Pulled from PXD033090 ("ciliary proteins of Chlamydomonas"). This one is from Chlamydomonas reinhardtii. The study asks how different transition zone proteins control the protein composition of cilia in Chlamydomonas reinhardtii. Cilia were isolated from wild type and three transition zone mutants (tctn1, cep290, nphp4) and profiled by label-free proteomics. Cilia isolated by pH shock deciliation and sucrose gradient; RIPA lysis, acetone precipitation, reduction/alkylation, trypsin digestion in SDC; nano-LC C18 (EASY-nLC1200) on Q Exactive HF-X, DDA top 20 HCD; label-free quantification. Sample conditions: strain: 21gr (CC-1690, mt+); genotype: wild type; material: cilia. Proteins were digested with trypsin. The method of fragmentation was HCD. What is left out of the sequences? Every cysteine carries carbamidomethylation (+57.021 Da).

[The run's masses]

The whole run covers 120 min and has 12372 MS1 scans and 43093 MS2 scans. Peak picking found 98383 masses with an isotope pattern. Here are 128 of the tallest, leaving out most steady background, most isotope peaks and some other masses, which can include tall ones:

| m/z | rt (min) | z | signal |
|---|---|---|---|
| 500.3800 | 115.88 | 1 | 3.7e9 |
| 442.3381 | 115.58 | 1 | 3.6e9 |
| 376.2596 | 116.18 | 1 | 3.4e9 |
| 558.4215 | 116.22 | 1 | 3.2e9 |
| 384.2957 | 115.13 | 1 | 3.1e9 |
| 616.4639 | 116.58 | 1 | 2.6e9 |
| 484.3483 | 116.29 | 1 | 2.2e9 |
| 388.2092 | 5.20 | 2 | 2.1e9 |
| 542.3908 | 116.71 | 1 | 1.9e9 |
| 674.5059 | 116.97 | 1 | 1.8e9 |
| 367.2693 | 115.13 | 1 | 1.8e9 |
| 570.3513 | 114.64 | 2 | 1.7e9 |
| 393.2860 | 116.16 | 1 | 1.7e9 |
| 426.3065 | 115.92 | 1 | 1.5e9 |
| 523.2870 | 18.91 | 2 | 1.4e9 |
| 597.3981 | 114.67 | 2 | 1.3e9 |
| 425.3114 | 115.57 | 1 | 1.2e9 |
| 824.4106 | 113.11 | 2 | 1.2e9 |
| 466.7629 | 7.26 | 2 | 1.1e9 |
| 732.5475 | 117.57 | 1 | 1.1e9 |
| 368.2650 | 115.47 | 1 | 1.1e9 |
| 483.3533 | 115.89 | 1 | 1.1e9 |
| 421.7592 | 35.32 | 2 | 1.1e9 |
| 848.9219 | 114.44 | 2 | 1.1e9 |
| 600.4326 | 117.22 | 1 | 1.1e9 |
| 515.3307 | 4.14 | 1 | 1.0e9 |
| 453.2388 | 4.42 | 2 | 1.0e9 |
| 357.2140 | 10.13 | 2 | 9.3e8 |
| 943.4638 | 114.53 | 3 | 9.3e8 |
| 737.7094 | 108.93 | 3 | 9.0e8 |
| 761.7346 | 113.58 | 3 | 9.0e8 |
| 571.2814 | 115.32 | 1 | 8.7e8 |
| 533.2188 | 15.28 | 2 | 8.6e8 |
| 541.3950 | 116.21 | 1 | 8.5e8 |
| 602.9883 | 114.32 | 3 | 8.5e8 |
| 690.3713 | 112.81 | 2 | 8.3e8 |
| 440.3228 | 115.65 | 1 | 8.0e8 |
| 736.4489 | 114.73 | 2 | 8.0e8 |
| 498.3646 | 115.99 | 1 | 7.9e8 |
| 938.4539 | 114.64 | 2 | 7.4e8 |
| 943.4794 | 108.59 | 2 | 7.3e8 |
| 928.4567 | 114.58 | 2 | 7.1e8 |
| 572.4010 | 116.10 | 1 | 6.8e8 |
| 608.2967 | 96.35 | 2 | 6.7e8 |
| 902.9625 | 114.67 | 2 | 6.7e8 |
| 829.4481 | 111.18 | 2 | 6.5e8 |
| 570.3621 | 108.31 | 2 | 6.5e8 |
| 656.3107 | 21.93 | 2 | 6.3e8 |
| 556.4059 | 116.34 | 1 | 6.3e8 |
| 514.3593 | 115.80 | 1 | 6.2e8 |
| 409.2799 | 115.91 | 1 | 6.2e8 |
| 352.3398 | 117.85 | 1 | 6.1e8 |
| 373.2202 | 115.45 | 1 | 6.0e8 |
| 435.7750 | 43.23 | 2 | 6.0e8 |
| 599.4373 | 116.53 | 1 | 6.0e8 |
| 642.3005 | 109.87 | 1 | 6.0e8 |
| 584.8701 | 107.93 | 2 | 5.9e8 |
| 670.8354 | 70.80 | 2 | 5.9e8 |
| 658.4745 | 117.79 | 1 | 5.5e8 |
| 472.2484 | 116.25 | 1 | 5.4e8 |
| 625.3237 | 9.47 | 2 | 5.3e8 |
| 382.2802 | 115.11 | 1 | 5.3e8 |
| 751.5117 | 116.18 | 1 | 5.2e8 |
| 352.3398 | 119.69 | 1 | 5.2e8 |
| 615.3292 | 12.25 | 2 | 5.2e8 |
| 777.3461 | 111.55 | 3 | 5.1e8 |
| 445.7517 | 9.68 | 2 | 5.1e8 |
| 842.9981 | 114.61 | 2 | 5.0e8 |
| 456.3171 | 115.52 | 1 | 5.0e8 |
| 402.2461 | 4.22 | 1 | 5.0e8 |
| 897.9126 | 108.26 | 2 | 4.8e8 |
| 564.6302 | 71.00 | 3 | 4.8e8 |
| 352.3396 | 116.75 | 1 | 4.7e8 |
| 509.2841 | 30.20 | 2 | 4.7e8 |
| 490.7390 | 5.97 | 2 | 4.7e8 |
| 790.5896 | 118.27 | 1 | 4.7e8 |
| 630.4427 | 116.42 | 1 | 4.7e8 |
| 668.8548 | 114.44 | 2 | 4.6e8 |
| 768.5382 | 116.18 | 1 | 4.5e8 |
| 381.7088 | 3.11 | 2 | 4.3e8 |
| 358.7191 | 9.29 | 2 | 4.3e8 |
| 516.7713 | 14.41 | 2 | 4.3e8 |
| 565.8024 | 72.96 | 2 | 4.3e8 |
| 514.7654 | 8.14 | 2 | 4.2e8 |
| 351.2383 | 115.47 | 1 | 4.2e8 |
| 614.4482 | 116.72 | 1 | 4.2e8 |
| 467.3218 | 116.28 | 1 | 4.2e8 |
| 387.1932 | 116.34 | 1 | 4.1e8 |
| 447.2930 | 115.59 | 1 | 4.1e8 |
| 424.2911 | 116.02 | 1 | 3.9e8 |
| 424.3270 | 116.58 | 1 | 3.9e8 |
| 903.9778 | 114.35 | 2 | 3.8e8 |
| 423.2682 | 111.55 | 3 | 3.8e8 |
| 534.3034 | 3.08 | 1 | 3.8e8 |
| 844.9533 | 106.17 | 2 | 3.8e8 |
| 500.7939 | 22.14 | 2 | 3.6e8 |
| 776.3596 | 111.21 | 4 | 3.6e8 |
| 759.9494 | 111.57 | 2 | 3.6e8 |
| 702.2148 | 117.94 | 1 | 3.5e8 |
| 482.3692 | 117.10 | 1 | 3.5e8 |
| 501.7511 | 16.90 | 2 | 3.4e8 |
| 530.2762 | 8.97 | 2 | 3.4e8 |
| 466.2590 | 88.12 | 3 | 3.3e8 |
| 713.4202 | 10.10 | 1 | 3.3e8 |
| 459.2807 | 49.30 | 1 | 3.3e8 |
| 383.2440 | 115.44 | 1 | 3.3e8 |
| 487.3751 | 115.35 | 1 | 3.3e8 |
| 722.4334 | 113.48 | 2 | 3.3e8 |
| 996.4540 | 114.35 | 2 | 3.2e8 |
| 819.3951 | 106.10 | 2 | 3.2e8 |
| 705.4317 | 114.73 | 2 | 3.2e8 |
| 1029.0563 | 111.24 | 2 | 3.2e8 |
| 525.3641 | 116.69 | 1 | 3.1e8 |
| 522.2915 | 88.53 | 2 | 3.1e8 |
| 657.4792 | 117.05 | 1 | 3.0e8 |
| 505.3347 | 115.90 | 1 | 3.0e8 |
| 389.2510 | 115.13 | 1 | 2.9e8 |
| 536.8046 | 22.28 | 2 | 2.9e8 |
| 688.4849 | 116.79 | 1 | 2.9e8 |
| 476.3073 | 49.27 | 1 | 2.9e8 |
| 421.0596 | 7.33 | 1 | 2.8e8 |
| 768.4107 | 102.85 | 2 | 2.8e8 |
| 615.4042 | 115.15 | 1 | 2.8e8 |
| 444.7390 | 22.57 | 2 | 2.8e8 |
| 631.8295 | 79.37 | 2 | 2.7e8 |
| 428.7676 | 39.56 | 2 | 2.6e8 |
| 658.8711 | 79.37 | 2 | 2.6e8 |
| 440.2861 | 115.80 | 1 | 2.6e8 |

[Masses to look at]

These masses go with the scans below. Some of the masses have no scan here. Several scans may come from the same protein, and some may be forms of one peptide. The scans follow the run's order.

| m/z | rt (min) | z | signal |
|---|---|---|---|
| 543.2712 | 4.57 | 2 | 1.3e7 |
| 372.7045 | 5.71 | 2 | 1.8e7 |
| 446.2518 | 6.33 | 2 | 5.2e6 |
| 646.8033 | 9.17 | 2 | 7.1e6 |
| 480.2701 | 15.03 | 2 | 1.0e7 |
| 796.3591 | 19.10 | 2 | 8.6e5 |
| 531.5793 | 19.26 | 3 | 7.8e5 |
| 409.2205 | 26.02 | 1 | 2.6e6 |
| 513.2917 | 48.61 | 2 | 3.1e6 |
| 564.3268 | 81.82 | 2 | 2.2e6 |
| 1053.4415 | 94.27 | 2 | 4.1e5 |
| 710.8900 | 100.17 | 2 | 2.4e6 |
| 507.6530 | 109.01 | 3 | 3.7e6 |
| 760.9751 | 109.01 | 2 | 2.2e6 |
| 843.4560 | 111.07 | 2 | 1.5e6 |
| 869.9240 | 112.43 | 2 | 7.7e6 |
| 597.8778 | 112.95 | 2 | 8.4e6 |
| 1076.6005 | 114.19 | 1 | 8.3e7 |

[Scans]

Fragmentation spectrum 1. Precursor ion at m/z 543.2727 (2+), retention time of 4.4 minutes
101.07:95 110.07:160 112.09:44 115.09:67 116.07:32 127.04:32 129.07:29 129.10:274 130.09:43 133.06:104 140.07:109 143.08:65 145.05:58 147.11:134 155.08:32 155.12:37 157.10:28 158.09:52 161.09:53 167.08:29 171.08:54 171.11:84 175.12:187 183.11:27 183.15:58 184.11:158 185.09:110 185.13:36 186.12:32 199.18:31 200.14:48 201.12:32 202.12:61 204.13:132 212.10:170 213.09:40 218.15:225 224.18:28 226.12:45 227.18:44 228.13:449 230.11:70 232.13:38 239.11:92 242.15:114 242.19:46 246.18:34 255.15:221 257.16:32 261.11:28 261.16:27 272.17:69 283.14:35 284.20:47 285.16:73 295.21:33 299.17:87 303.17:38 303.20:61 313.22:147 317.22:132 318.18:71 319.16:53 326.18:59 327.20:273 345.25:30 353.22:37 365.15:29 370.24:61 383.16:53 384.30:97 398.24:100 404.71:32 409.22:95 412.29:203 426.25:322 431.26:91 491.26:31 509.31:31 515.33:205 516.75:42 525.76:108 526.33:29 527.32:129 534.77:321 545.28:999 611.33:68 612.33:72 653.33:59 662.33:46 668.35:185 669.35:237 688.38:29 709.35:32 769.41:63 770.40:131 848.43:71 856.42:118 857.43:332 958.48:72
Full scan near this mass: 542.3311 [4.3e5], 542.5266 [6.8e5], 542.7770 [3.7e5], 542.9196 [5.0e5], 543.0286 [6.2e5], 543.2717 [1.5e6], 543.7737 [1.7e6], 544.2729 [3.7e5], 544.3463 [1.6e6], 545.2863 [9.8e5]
Shortlist:
1. QTSTGGQPGPR (0.99)
Marked peaks: 426.25 -> y4, 255.15 -> y2-NH3, 175.12 -> y1, 668.35 -> y7, 212.10 -> b2-H2O, 856.42 -> y9, 101.07 -> a1, 409.22 -> y4-NH3, 230.11 -> b2, 272.17 -> y2, 611.33 -> y6, 769.41 -> y8, 202.12 -> a2, 158.09 -> y1-NH3, 112.09 -> Imm-R-NH3, 213.09 -> b2-NH3, 283.14 -> int(GQP)

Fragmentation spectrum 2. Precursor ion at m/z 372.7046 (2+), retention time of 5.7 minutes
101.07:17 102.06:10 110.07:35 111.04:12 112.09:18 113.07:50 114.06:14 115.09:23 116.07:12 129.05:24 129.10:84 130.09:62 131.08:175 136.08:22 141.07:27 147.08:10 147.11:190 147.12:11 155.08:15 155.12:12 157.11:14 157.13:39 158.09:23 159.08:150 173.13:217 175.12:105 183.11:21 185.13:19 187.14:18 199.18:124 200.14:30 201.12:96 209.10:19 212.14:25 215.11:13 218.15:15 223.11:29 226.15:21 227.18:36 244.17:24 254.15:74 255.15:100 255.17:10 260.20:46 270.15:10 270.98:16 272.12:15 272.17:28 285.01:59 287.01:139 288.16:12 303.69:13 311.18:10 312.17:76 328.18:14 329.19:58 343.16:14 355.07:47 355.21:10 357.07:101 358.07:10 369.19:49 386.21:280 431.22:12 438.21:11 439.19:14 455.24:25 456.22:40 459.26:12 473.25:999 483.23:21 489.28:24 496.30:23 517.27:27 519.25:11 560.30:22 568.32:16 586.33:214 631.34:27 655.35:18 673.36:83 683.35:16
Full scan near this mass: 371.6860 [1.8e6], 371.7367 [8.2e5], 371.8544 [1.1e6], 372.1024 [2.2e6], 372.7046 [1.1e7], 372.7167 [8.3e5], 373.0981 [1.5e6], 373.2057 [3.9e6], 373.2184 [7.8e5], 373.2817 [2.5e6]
Shortlist:
1. ASISGGPR (0.99)
Marked peaks: 473.25 -> y5, 386.21 -> y4, 173.13 -> int(SI-CO), 586.33 -> y6, 131.08 -> a2, 159.08 -> b2, 175.12 -> y1, 255.15 -> y2-NH3, 201.12 -> int(SI), 673.36 -> y7, 312.17 -> y3-NH3, 254.15 -> b3-H2O, 329.19 -> y3, 369.19 -> y4-NH3, 456.22 -> y5-NH3, 272.17 -> y2, 141.07 -> b2-H2O, 455.24 -> y5-H2O, 244.17 -> a3, 158.09 -> y1-NH3, 183.11 -> int(SI-H2O), 655.35 -> y7-H2O, 112.09 -> Imm-R-NH3, 568.32 -> y6-H2O, 155.08 -> int(GP), 157.11 -> y1-H2O, 328.18 -> y7-H2O^2, 288.16 -> int(SIS), 270.15 -> int(SIS-H2O), 311.18 -> y3-H2O

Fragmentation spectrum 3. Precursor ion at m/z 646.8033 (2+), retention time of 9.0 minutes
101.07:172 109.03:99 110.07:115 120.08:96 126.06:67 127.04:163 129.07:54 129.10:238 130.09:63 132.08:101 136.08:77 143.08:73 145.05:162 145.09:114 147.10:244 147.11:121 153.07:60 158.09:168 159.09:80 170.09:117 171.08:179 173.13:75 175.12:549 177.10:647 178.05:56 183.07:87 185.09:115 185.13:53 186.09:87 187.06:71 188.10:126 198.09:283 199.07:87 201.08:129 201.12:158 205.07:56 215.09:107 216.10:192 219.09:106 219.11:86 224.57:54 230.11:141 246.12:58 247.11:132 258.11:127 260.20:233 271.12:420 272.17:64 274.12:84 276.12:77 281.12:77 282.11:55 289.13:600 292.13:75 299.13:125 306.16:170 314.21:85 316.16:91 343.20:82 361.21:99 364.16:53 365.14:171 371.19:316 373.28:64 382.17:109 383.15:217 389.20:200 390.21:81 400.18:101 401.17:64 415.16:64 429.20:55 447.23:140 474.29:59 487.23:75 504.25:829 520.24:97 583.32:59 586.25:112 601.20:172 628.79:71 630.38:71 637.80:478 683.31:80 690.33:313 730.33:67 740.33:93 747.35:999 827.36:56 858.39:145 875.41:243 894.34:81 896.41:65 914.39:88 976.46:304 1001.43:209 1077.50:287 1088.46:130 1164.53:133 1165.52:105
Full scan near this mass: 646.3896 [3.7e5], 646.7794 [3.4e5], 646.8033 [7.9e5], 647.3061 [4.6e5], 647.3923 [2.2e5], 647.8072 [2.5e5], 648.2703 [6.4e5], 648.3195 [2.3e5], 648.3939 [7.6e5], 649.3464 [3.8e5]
Shortlist:
1. QSTTQGWGGGGTR (0.99)
Marked peaks: 747.35 -> y8, 504.25 -> y6, 175.12 -> y1, 637.80 -> p-H2O^2, 690.33 -> y7, 976.46 -> y10, 1077.50 -> y11, 198.09 -> b2-H2O, 875.41 -> y9, 216.10 -> b2, 101.07 -> a1, 158.09 -> y1-NH3, 858.39 -> y9-NH3, 230.11 -> int(TQ), 447.23 -> y5, 1164.53 -> y12, 188.10 -> a2, 299.13 -> b3-H2O, 586.25 -> b6-NH3, 400.18 -> b4-H2O, 316.16 -> y3-NH3, 199.07 -> b2-NH3, 186.09 -> int(QG), 390.21 -> y4, 159.09 -> Imm-W, 487.23 -> y6-NH3, 730.33 -> y8-NH3, 401.17 -> b4-NH3, 429.20 -> y9-H2O^2

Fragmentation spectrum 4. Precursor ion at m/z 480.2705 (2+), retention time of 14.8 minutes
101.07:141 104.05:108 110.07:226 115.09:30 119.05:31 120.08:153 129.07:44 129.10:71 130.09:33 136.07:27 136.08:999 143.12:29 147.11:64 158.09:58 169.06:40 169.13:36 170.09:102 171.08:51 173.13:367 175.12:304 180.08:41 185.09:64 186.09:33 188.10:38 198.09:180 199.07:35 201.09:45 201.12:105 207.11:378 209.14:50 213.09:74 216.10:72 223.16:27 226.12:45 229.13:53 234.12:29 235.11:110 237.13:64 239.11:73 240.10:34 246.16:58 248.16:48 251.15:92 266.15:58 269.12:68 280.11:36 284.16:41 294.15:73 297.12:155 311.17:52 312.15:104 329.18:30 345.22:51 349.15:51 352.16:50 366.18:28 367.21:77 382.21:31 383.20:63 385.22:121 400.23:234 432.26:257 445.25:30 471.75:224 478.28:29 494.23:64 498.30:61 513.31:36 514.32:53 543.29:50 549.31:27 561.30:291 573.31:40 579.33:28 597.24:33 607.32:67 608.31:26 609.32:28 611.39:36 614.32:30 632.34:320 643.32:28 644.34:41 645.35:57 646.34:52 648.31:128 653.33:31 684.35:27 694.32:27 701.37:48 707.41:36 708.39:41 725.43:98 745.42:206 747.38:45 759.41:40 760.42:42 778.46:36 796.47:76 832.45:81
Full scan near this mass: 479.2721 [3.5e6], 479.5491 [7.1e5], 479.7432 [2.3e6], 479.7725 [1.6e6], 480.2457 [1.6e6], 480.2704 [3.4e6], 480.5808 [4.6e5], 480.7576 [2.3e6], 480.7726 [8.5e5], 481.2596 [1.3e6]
Shortlist:
1. YANLLHTK (0.99)
Marked peaks: 136.08 -> Imm-Y, 207.11 -> a2, 110.07 -> Imm-H, 471.75 -> p-NH3^2, 385.22 -> y3, 235.11 -> b2, 725.43 -> y6, 367.21 -> y3-H2O, 796.47 -> y7, 129.10 -> y1-H2O, 147.11 -> y1, 498.30 -> y4, 349.15 -> b3, 248.16 -> y2, 708.39 -> y6-NH3, 611.39 -> y5, 778.46 -> y7-H2O, 130.09 -> y1-NH3, 478.28 -> int(NLLH)
Likely also present: QSLAESVAR, 2+, precursor 480.76. Ions: 175.12 -> y1, 216.10 -> b2, 246.16 -> y2, 329.18 -> b3, 345.22 -> y3, 432.26 -> y4, 561.30 -> y5, 632.34 -> y6, 745.42 -> y7, 832.45 -> y8

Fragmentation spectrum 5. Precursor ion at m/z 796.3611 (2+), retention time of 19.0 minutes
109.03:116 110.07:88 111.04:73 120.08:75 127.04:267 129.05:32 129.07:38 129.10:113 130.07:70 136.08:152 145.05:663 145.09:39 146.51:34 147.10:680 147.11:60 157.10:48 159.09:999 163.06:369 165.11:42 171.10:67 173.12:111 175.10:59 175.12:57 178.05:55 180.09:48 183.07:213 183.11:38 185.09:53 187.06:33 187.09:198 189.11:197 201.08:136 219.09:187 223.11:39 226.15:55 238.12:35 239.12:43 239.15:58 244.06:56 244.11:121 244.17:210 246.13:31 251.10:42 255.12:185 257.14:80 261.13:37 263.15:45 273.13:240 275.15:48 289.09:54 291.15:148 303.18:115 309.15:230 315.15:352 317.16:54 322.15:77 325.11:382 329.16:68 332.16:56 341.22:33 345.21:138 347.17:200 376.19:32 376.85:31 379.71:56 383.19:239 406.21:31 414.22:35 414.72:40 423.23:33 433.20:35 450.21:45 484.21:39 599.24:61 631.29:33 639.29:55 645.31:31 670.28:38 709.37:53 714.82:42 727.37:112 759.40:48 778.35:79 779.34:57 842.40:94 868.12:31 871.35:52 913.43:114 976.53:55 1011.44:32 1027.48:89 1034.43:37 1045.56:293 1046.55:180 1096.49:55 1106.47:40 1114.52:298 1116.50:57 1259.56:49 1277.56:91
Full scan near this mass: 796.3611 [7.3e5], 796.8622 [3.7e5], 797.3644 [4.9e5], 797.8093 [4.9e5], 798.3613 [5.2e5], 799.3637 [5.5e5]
Shortlist:
1. AGWYSNADSGTHTPK (0.99)
Marked peaks: 159.09 -> Imm-W, 315.15 -> b3, 1114.52 -> y11, 244.17 -> y2, 136.08 -> Imm-Y, 345.21 -> y3, 913.43 -> y9, 129.10 -> y1-H2O, 727.37 -> y7, 842.40 -> y8, 1277.56 -> y12, 1027.48 -> y10, 110.07 -> Imm-H, 147.11 -> y1, 1096.49 -> y11-H2O, 639.29 -> y12^2, 226.15 -> y2-H2O, 709.37 -> y7-H2O, 1259.56 -> y12-H2O, 129.07 -> b2

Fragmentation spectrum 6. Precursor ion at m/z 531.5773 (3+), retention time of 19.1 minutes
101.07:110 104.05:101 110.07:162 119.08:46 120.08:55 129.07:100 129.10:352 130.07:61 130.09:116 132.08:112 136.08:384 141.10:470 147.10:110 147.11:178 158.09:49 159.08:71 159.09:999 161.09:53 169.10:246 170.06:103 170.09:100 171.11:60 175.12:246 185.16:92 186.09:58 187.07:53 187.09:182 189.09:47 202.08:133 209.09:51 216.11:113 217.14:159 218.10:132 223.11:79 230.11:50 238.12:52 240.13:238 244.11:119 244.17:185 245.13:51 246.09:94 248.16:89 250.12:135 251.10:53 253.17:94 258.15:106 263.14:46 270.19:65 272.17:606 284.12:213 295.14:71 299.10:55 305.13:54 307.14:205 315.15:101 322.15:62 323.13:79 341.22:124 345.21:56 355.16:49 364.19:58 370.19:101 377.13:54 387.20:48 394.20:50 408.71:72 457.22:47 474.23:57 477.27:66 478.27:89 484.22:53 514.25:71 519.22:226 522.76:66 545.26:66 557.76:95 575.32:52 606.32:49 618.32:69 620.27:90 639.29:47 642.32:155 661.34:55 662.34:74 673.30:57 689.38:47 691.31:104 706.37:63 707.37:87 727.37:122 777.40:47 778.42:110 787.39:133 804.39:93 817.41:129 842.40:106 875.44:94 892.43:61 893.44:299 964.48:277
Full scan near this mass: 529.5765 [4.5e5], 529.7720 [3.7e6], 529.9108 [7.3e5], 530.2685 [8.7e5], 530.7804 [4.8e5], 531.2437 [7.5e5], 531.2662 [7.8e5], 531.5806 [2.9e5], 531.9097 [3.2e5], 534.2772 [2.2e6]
Shortlist:
1. AGWYSNADSGTHTPK isolated at M+1 (0.98)
Marked peaks: 159.09 -> Imm-W, 136.08 -> Imm-Y, 129.10 -> y1-H2O, 244.17 -> y2, 147.11 -> y1, 110.07 -> Imm-H, 727.37 -> y7, 130.09 -> y1-NH3, 101.07 -> a2, 842.40 -> y8, 315.15 -> b3, 129.07 -> b2, 557.76 -> y11^2, 514.25 -> y10^2, 364.19 -> y7^2, 345.21 -> y3, 639.29 -> y12^2, 457.22 -> y9^2

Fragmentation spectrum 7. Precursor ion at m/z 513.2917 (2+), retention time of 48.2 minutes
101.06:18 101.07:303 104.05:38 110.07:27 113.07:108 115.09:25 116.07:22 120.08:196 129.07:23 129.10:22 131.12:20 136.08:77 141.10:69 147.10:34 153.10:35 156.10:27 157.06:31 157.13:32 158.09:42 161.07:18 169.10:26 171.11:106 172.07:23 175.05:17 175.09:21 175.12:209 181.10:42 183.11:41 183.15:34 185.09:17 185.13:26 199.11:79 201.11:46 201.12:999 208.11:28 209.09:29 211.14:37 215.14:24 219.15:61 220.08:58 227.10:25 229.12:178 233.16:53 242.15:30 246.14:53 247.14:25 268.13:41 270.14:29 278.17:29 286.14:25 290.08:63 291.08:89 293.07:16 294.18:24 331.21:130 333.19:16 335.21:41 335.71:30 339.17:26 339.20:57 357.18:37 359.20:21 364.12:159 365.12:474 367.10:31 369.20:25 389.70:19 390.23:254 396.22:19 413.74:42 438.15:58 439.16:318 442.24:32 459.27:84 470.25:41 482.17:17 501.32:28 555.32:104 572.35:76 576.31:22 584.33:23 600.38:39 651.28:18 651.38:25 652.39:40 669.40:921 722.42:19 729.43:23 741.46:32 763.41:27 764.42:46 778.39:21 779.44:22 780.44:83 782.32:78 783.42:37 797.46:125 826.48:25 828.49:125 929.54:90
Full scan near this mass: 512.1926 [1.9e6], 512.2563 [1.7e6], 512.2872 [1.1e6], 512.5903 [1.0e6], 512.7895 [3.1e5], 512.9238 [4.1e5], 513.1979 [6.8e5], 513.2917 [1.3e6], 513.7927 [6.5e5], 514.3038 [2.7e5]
Shortlist:
1. DIQPLQGVR (0.99)
Marked peaks: 201.12 -> a2, 669.40 -> y6, 101.07 -> Imm-Q, 175.12 -> y1, 229.12 -> b2, 331.21 -> y3, 797.46 -> y7, 555.32 -> y5-NH3, 459.27 -> y4, 780.44 -> y7-NH3, 572.35 -> y5, 339.20 -> int(IQP), 158.09 -> y1-NH3, 335.21 -> y6^2, 211.14 -> int(PL), 357.18 -> b3, 183.15 -> int(PL-CO), 442.24 -> y4-NH3, 242.15 -> int(IQ), 278.17 -> y5-NH3^2, 339.17 -> b3-H2O, 396.22 -> int(PLQG)

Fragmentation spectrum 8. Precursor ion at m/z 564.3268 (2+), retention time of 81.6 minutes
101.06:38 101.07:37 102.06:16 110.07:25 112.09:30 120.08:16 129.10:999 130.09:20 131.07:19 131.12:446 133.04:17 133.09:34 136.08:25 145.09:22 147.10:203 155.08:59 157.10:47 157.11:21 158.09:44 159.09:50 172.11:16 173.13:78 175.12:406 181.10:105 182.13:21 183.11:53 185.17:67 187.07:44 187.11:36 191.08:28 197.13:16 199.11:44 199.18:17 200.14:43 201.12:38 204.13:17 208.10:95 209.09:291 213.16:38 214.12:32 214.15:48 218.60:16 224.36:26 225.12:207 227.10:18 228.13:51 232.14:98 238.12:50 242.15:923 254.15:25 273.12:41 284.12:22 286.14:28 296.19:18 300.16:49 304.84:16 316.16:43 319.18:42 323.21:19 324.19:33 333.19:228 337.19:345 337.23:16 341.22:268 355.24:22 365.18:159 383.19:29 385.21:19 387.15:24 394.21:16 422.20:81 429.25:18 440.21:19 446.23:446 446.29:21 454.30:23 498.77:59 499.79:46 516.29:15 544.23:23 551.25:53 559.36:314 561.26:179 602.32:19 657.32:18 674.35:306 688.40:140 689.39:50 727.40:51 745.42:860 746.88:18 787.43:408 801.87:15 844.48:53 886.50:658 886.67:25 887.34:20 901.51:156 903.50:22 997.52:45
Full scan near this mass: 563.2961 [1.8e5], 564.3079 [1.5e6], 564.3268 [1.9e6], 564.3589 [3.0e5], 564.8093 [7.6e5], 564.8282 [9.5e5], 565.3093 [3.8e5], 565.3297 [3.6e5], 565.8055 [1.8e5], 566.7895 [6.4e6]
Shortlist:
1. LQVIIDGVDR (0.99)
Marked peaks: 242.15 -> b2, 886.50 -> y8, 787.43 -> y7, 175.12 -> y1, 674.35 -> y6, 341.22 -> b3, 225.12 -> b2-NH3, 561.26 -> y5, 498.77 -> y9-H2O^2, 214.15 -> a2, 997.52 -> y9-NH3, 158.09 -> y1-NH3, 273.12 -> y2-NH3, 101.07 -> Imm-Q, 324.19 -> b3-NH3, 112.09 -> Imm-R-NH3, 286.14 -> int(IDG), 387.15 -> int(DGVD), 454.30 -> b4, 544.23 -> y5-NH3, 157.11 -> y1-H2O, 323.21 -> b3-H2O, 385.21 -> y7-H2O^2, 657.32 -> y6-NH3
Likely also present: EPGVGELLTGR, 2+, precursor 564.31. Ions: 227.10 -> b2, 232.14 -> y2, 284.12 -> b3, 333.19 -> y3, 383.19 -> b4, 440.21 -> b5, 559.36 -> y5, 688.40 -> y6, 745.42 -> y7, 844.48 -> y8, 901.51 -> y9

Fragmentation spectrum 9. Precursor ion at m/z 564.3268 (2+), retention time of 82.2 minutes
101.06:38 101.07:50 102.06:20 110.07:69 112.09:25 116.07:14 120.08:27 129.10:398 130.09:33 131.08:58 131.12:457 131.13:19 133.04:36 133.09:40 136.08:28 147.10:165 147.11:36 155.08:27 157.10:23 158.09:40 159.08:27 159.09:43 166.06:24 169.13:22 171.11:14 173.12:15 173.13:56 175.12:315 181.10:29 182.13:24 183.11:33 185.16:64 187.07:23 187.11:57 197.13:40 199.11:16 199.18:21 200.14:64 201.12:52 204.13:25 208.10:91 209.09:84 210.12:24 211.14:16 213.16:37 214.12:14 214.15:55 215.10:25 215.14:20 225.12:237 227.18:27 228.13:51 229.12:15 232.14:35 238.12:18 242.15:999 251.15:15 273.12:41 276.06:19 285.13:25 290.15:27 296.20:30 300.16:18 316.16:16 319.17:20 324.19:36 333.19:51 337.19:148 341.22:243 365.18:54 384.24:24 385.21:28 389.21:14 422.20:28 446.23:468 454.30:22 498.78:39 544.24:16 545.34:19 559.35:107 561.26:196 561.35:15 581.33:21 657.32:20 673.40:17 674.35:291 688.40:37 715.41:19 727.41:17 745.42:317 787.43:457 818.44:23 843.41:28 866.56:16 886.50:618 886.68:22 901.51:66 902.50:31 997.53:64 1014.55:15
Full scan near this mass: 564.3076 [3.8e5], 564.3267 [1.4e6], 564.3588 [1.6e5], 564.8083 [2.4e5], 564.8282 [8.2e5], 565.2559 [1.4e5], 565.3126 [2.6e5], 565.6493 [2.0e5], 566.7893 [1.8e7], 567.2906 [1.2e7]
The same precursor as scan 8. The peaks in common include that scan's b2, b3, b4, y1, y5, y6, y7 and y8.
Shortlist:
1. LQVIIDGVDR (0.99)
Marked peaks: 242.15 -> b2, 886.50 -> y8, 446.23 -> y4, 787.43 -> y7, 129.10 -> int(GV-CO), 175.12 -> y1, 674.35 -> y6, 341.22 -> b3, 225.12 -> b2-NH3, 561.26 -> y5, 185.16 -> int(VI-CO), 200.14 -> int(QV-CO), 997.53 -> y9-NH3, 187.11 -> int(VD-CO), 214.15 -> a2, 201.12 -> int(ID-CO), 228.13 -> int(QV), 101.07 -> Imm-Q, 273.12 -> y2-NH3, 158.09 -> y1-NH3, 498.78 -> y9-H2O^2, 213.16 -> int(VI), 324.19 -> b3-NH3, 385.21 -> int(IDGV), 290.15 -> y2, 227.18 -> int(II), 215.10 -> int(VD), 112.09 -> Imm-R-NH3, 157.10 -> int(GV), 454.30 -> b4, 199.18 -> int(II-CO), 657.32 -> y6-NH3, 544.24 -> y5-NH3, 229.12 -> int(ID), 1014.55 -> y9, 389.21 -> y3
Likely also present: EPGVGELLTGR, 2+, precursor 564.31. Ions: 232.14 -> y2, 333.19 -> y3, 559.35 -> y5, 688.40 -> y6, 745.42 -> y7, 901.51 -> y9

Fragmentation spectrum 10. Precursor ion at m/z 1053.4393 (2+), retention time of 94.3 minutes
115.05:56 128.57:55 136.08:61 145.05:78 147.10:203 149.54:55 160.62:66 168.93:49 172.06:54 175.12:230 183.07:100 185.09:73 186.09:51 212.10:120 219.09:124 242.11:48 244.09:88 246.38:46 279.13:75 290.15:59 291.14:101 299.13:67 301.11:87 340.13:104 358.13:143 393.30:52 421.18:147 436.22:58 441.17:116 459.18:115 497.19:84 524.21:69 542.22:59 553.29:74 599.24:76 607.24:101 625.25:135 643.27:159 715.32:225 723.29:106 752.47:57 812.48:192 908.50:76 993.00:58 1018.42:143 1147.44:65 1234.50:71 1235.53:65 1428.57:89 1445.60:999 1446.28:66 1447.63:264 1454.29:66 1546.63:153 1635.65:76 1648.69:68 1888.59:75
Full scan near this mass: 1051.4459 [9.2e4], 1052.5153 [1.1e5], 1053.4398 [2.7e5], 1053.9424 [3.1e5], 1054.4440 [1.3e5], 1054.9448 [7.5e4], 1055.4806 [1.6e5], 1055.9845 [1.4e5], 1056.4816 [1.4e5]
Shortlist:
1. GGAGDTTTPNSETSDFFMDR (0.99)
Marked peaks: 1445.60 -> y12, 175.12 -> y1, 715.32 -> y5, 643.27 -> b8-H2O, 1546.63 -> y13, 421.18 -> y3, 1018.42 -> y8, 358.13 -> b5, 212.10 -> int(PN), 441.17 -> b6-H2O, 459.18 -> b6, 340.13 -> b5-H2O, 1428.57 -> y12-NH3, 244.09 -> int(AGD), 301.11 -> int(GAGD), 1234.50 -> y10, 299.13 -> int(PNS), 542.22 -> b7-H2O, 290.15 -> y2, 115.05 -> b2, 186.09 -> b3

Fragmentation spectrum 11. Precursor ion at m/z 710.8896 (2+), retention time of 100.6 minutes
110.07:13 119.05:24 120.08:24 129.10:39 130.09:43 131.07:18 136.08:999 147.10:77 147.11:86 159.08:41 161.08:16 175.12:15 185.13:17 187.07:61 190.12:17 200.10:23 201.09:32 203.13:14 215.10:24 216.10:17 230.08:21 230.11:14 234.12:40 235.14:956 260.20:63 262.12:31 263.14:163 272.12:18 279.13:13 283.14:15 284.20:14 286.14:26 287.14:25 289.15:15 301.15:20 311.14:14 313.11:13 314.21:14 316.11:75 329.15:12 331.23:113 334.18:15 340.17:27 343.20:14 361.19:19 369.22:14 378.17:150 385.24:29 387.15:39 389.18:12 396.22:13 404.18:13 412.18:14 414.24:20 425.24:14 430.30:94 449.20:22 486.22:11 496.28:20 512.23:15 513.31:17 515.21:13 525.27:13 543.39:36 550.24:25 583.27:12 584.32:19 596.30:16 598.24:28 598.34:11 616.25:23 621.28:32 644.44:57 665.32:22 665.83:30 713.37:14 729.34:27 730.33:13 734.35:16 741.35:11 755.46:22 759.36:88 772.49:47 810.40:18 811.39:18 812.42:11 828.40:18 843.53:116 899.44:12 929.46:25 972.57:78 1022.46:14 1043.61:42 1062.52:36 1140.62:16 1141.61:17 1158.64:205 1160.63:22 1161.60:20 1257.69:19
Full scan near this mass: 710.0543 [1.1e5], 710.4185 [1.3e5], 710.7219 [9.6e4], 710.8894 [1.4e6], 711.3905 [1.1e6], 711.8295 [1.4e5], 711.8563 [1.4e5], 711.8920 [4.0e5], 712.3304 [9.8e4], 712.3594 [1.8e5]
Shortlist:
1. YVDAEAQTLVALK (0.99)
Marked peaks: 136.08 -> Imm-Y, 235.14 -> a2, 1158.64 -> y11, 263.14 -> b2, 378.17 -> b3, 843.53 -> y8, 331.23 -> y3, 430.30 -> y4, 147.11 -> y1, 972.57 -> y9, 316.11 -> int(DAE), 260.20 -> y2, 187.07 -> int(DA), 644.44 -> y6, 772.49 -> y7, 130.09 -> y1-NH3, 1043.61 -> y10, 159.08 -> int(DA-CO), 387.15 -> int(DAEA), 129.10 -> y1-H2O, 543.39 -> y5, 201.09 -> int(AE), 385.24 -> int(TLVA), 286.14 -> int(VDA), 215.10 -> int(VD), 200.10 -> int(AQ), 449.20 -> b4, 755.46 -> y7-NH3, 414.24 -> int(AQTL), 301.15 -> int(AQT), 1257.69 -> y12, 272.12 -> int(AEA), 1141.61 -> y11-NH3, 513.31 -> y10-H2O^2, 185.13 -> int(AL), 1140.62 -> y11-H2O, 283.14 -> int(AQT-H2O), 230.11 -> int(QT), 311.14 -> int(EAQ-H2O), 314.21 -> y3-NH3, 343.20 -> int(QTL), 284.20 -> int(LVA), 329.15 -> int(EAQ)

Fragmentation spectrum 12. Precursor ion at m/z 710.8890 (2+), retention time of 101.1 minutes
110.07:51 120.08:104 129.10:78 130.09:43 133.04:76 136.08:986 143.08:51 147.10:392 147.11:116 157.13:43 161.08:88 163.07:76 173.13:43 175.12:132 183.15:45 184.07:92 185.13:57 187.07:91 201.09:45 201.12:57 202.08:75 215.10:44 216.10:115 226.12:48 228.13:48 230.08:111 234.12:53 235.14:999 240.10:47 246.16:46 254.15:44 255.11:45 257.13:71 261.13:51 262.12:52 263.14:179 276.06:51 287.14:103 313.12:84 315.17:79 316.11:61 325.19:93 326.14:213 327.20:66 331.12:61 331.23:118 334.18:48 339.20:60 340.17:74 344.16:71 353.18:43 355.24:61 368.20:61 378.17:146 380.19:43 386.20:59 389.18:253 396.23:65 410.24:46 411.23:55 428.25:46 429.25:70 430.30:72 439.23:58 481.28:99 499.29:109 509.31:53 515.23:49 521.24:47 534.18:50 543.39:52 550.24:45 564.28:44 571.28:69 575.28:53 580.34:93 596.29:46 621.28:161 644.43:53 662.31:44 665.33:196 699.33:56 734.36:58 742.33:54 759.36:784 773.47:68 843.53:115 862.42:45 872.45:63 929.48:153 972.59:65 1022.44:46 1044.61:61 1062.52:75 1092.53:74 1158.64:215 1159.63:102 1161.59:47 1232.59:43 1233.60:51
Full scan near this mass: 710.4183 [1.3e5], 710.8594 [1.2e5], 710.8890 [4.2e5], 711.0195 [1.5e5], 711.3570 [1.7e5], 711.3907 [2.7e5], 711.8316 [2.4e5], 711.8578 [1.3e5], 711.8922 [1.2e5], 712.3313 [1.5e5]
Same precursor as scan 11. Recurring here: that scan's y1, y3, y4, y5, y6, y8, y9 and y11.
Shortlist:
1. YVDAEAQTLVALK (0.99)
Marked peaks: 235.14 -> a2, 136.08 -> Imm-Y, 1158.64 -> y11, 263.14 -> b2, 378.17 -> b3, 331.23 -> y3, 147.11 -> y1, 843.53 -> y8, 129.10 -> y1-H2O, 430.30 -> y4, 972.59 -> y9, 316.11 -> int(DAE), 644.43 -> y6, 543.39 -> y5, 1161.59 -> b11, 130.09 -> y1-NH3

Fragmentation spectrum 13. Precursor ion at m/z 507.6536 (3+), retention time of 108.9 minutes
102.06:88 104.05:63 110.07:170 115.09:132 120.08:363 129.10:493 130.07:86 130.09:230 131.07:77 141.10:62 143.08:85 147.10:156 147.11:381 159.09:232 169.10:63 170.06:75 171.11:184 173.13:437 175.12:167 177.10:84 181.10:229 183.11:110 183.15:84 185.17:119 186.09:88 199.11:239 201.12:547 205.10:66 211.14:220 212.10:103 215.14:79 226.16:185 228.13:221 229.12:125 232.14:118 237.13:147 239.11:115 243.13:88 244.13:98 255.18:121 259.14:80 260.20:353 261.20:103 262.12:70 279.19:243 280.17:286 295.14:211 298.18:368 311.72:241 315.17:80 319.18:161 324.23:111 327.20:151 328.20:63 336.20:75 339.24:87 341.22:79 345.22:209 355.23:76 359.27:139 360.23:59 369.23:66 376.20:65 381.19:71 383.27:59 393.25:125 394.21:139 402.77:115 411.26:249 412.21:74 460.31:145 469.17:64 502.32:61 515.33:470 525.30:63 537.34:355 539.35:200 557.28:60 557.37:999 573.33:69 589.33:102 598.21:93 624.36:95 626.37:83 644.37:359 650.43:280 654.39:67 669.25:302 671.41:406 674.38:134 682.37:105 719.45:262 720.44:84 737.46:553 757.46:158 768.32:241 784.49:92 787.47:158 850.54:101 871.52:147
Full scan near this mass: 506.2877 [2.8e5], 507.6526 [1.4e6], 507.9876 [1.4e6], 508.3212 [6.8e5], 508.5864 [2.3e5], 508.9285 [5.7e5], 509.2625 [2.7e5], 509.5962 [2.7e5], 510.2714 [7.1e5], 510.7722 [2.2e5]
Shortlist:
1. TPKPLLSLNPTVLK (0.99)
Marked peaks: 557.37 -> y5, 737.46 -> b7, 129.10 -> y1-H2O, 671.41 -> y6, 147.11 -> y1, 298.18 -> int(PTV), 537.34 -> b5, 260.20 -> y2, 280.17 -> int(PTV-H2O), 650.43 -> b6, 719.45 -> b7-H2O, 411.26 -> int(PLLS), 279.19 -> y5^2, 199.11 -> b2, 130.09 -> y1-NH3, 181.10 -> b2-H2O, 539.35 -> y5-H2O, 171.11 -> a2, 327.20 -> b3, 871.52 -> y8, 460.31 -> y4, 359.27 -> y3, 324.23 -> int(PLL), 850.54 -> b8, 784.49 -> y7, 339.24 -> int(KPL), 315.17 -> int(SLN), 336.20 -> y6^2, 573.33 -> b11-NH3^2, 654.39 -> y6-NH3, 369.23 -> b7^2, 360.23 -> b7-H2O^2

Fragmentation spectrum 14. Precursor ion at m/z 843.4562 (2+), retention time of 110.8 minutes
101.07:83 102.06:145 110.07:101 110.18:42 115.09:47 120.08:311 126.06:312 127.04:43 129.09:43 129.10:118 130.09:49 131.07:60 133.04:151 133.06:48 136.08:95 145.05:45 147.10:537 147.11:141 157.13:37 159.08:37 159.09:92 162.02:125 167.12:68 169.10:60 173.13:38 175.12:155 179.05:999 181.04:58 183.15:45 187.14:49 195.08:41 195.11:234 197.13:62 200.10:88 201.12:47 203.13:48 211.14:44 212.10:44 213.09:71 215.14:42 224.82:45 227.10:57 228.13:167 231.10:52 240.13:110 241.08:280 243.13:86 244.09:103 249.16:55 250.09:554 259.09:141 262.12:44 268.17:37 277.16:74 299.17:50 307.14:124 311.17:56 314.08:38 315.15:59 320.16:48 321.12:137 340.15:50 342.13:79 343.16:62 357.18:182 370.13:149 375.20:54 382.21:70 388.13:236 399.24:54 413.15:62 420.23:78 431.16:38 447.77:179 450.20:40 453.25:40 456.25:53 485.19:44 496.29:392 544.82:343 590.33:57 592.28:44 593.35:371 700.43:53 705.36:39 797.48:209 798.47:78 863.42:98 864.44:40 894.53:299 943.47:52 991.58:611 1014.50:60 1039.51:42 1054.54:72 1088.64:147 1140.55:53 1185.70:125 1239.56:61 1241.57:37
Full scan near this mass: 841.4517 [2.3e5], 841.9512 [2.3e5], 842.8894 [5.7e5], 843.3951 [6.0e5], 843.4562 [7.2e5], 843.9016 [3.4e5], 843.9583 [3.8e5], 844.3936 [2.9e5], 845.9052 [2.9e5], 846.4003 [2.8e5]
Shortlist:
1. EEELPPPPPPLLTEK (0.99)
Marked peaks: 991.58 -> y9, 496.29 -> y9^2, 593.35 -> y11^2, 544.82 -> y10^2, 894.53 -> y8, 241.08 -> b2-H2O, 388.13 -> b3, 797.48 -> y7, 447.77 -> y8^2, 370.13 -> b3-H2O, 1088.64 -> y10, 102.06 -> a1, 147.11 -> y1, 259.09 -> b2, 1185.70 -> y11, 129.10 -> y1-H2O, 399.24 -> y7^2, 700.43 -> y6, 231.10 -> a2, 130.09 -> y1-NH3

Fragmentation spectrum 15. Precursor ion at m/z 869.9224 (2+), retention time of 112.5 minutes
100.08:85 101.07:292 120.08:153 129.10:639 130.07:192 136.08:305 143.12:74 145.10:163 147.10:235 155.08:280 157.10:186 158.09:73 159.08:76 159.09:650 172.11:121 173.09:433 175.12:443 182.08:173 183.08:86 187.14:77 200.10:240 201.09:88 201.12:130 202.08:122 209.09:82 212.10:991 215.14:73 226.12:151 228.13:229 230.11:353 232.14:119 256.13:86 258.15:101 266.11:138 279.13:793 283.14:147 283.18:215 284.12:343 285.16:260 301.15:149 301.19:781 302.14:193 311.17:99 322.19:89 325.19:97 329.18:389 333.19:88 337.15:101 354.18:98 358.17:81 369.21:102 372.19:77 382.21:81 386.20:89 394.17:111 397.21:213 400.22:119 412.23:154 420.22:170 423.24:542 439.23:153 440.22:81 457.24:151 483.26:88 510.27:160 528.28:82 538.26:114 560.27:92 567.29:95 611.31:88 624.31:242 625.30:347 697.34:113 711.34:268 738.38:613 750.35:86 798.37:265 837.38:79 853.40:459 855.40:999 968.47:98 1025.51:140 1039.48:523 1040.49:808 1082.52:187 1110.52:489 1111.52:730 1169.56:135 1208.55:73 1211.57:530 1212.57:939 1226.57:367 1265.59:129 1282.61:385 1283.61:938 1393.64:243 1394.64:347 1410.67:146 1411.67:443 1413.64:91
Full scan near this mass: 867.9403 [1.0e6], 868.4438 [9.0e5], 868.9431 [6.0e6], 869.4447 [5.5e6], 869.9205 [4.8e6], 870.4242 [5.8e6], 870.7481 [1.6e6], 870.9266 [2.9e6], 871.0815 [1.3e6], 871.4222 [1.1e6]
Shortlist:
1. ATGVQATAWDISDTFR (0.99)
Marked peaks: 212.10 -> b3-H2O, 301.19 -> a4, 159.09 -> Imm-W, 738.38 -> y6, 423.24 -> y3, 1211.57 -> y10, 1039.48 -> y8, 1110.52 -> y9, 853.40 -> y7, 175.12 -> y1, 173.09 -> b2, 329.18 -> b4, 1282.61 -> y11, 230.11 -> b3, 1394.64 -> y12-NH3+i, 625.30 -> y5, 101.07 -> Imm-Q, 155.08 -> b2-H2O, 285.16 -> int(GVQ), 1393.64 -> y12-NH3, 145.10 -> a2, 510.27 -> b6-H2O, 120.08 -> Imm-F, 439.23 -> b5-H2O, 457.24 -> b5, 301.15 -> int(QAT), 283.14 -> int(QAT-H2O), 1410.67 -> y12, 1265.59 -> y11-NH3, 400.22 -> int(VQAT), 538.26 -> y4, 258.15 -> int(TGV), 311.17 -> b4-H2O, 386.20 -> int(TGVQ), 322.19 -> y2, 611.31 -> b7-H2O, 528.28 -> b6, 372.19 -> int(QATA), 158.09 -> y1-NH3

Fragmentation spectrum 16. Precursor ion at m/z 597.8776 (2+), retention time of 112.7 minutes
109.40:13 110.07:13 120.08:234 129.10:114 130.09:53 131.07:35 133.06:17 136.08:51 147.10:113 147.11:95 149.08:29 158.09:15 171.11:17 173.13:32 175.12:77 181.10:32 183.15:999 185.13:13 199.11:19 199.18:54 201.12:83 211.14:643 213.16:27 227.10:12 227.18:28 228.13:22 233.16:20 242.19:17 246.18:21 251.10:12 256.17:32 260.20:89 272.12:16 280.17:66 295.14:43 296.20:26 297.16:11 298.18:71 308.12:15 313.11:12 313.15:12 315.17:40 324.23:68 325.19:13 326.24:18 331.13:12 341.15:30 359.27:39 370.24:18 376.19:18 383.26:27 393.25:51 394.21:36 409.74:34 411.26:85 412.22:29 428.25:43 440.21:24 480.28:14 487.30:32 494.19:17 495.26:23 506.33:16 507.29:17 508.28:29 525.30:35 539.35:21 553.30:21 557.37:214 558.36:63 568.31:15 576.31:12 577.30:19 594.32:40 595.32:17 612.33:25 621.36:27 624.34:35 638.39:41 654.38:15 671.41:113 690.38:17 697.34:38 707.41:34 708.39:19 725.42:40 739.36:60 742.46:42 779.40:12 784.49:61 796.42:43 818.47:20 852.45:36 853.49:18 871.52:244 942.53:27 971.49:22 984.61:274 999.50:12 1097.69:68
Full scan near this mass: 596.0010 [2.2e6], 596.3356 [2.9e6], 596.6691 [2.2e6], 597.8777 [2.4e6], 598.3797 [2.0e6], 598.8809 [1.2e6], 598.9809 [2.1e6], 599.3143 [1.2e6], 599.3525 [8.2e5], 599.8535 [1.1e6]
Compared with scan 13, the neutral mass is about 326.20 Da lighter. Shared peaks include scan 13's y1, y2, y3, y5, y6, y7 and y8. Shifted by that mass: that scan's b5 to 211.14 (b2 here), b6 to 324.23 (b3 here), b7 to 411.26 (b4 here).
Shortlist:
1. PLLSLNPTVLK (0.99)
Marked peaks: 183.15 -> a2, 211.14 -> b2, 984.61 -> y9, 871.52 -> y8, 557.37 -> y5, 129.10 -> y1-H2O, 671.41 -> y6, 147.11 -> y1, 260.20 -> y2, 411.26 -> b4, 201.12 -> int(LS), 298.18 -> int(PTV), 324.23 -> b3, 1097.69 -> y10, 280.17 -> int(PTV-H2O), 784.49 -> y7, 199.18 -> int(LL-CO), 130.09 -> y1-NH3, 393.25 -> b4-H2O, 428.25 -> int(LSLN), 295.14 -> int(NPT-H2O), 638.39 -> b6, 315.17 -> int(SLN), 359.27 -> y3, 173.13 -> int(LS-CO), 181.10 -> int(PT-H2O), 227.18 -> int(LL), 383.26 -> a4, 621.36 -> b6-NH3, 213.16 -> int(VL), 228.13 -> int(LN), 539.35 -> y5-H2O, 818.47 -> b8-H2O, 199.11 -> int(PT), 242.19 -> y2-H2O, 171.11 -> int(PT-CO), 506.33 -> b5-H2O, 654.38 -> y6-NH3, 325.19 -> int(LNP), 313.15 -> int(NPT), 297.16 -> int(SLN-H2O)

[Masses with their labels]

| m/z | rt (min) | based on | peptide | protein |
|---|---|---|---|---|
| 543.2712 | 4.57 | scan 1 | QTSTGGQPGPR | BOP5 |
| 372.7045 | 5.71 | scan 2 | ASISGGPR | BOP5 |
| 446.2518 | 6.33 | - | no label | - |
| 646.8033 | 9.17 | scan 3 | QSTTQGWGGGGTR | BOP5 |
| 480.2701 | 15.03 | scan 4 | YANLLHTK | BOP5 |
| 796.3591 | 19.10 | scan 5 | AGWYSNADSGTHTPK | BOP5 |
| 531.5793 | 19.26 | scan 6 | AGWYSNADSGTHTPK isolated at M+1 | BOP5 |
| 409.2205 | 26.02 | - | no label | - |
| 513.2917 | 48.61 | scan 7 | DIQPLQGVR | BOP5 |
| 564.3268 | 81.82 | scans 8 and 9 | LQVIIDGVDR | BOP5 |
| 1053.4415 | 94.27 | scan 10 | GGAGDTTTPNSETSDFFMDR | BOP5 |
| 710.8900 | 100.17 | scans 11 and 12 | YVDAEAQTLVALK | BOP5 |
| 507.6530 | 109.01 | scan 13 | TPKPLLSLNPTVLK | BOP5 |
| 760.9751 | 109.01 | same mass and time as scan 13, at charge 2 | TPKPLLSLNPTVLK | BOP5 |
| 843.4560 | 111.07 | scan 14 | EEELPPPPPPLLTEK | BOP5 |
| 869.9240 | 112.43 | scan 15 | ATGVQATAWDISDTFR | BOP5 |
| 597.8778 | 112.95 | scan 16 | PLLSLNPTVLK | BOP5 |
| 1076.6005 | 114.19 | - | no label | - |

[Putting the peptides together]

- Scans 1, 2, 3, 4, 5, 6, 7, 8, 9, 10, 11, 12, 13, 14, 15 and 16: 13 peptides of Dynein axonemal intermediate chain 4 (BOP5, Q5XPS1). These scans cover residues 24-55, 77-120, 129-143, 186-200, 243-250, 256-268, 282-297 and 447-455 of its 1057 residues.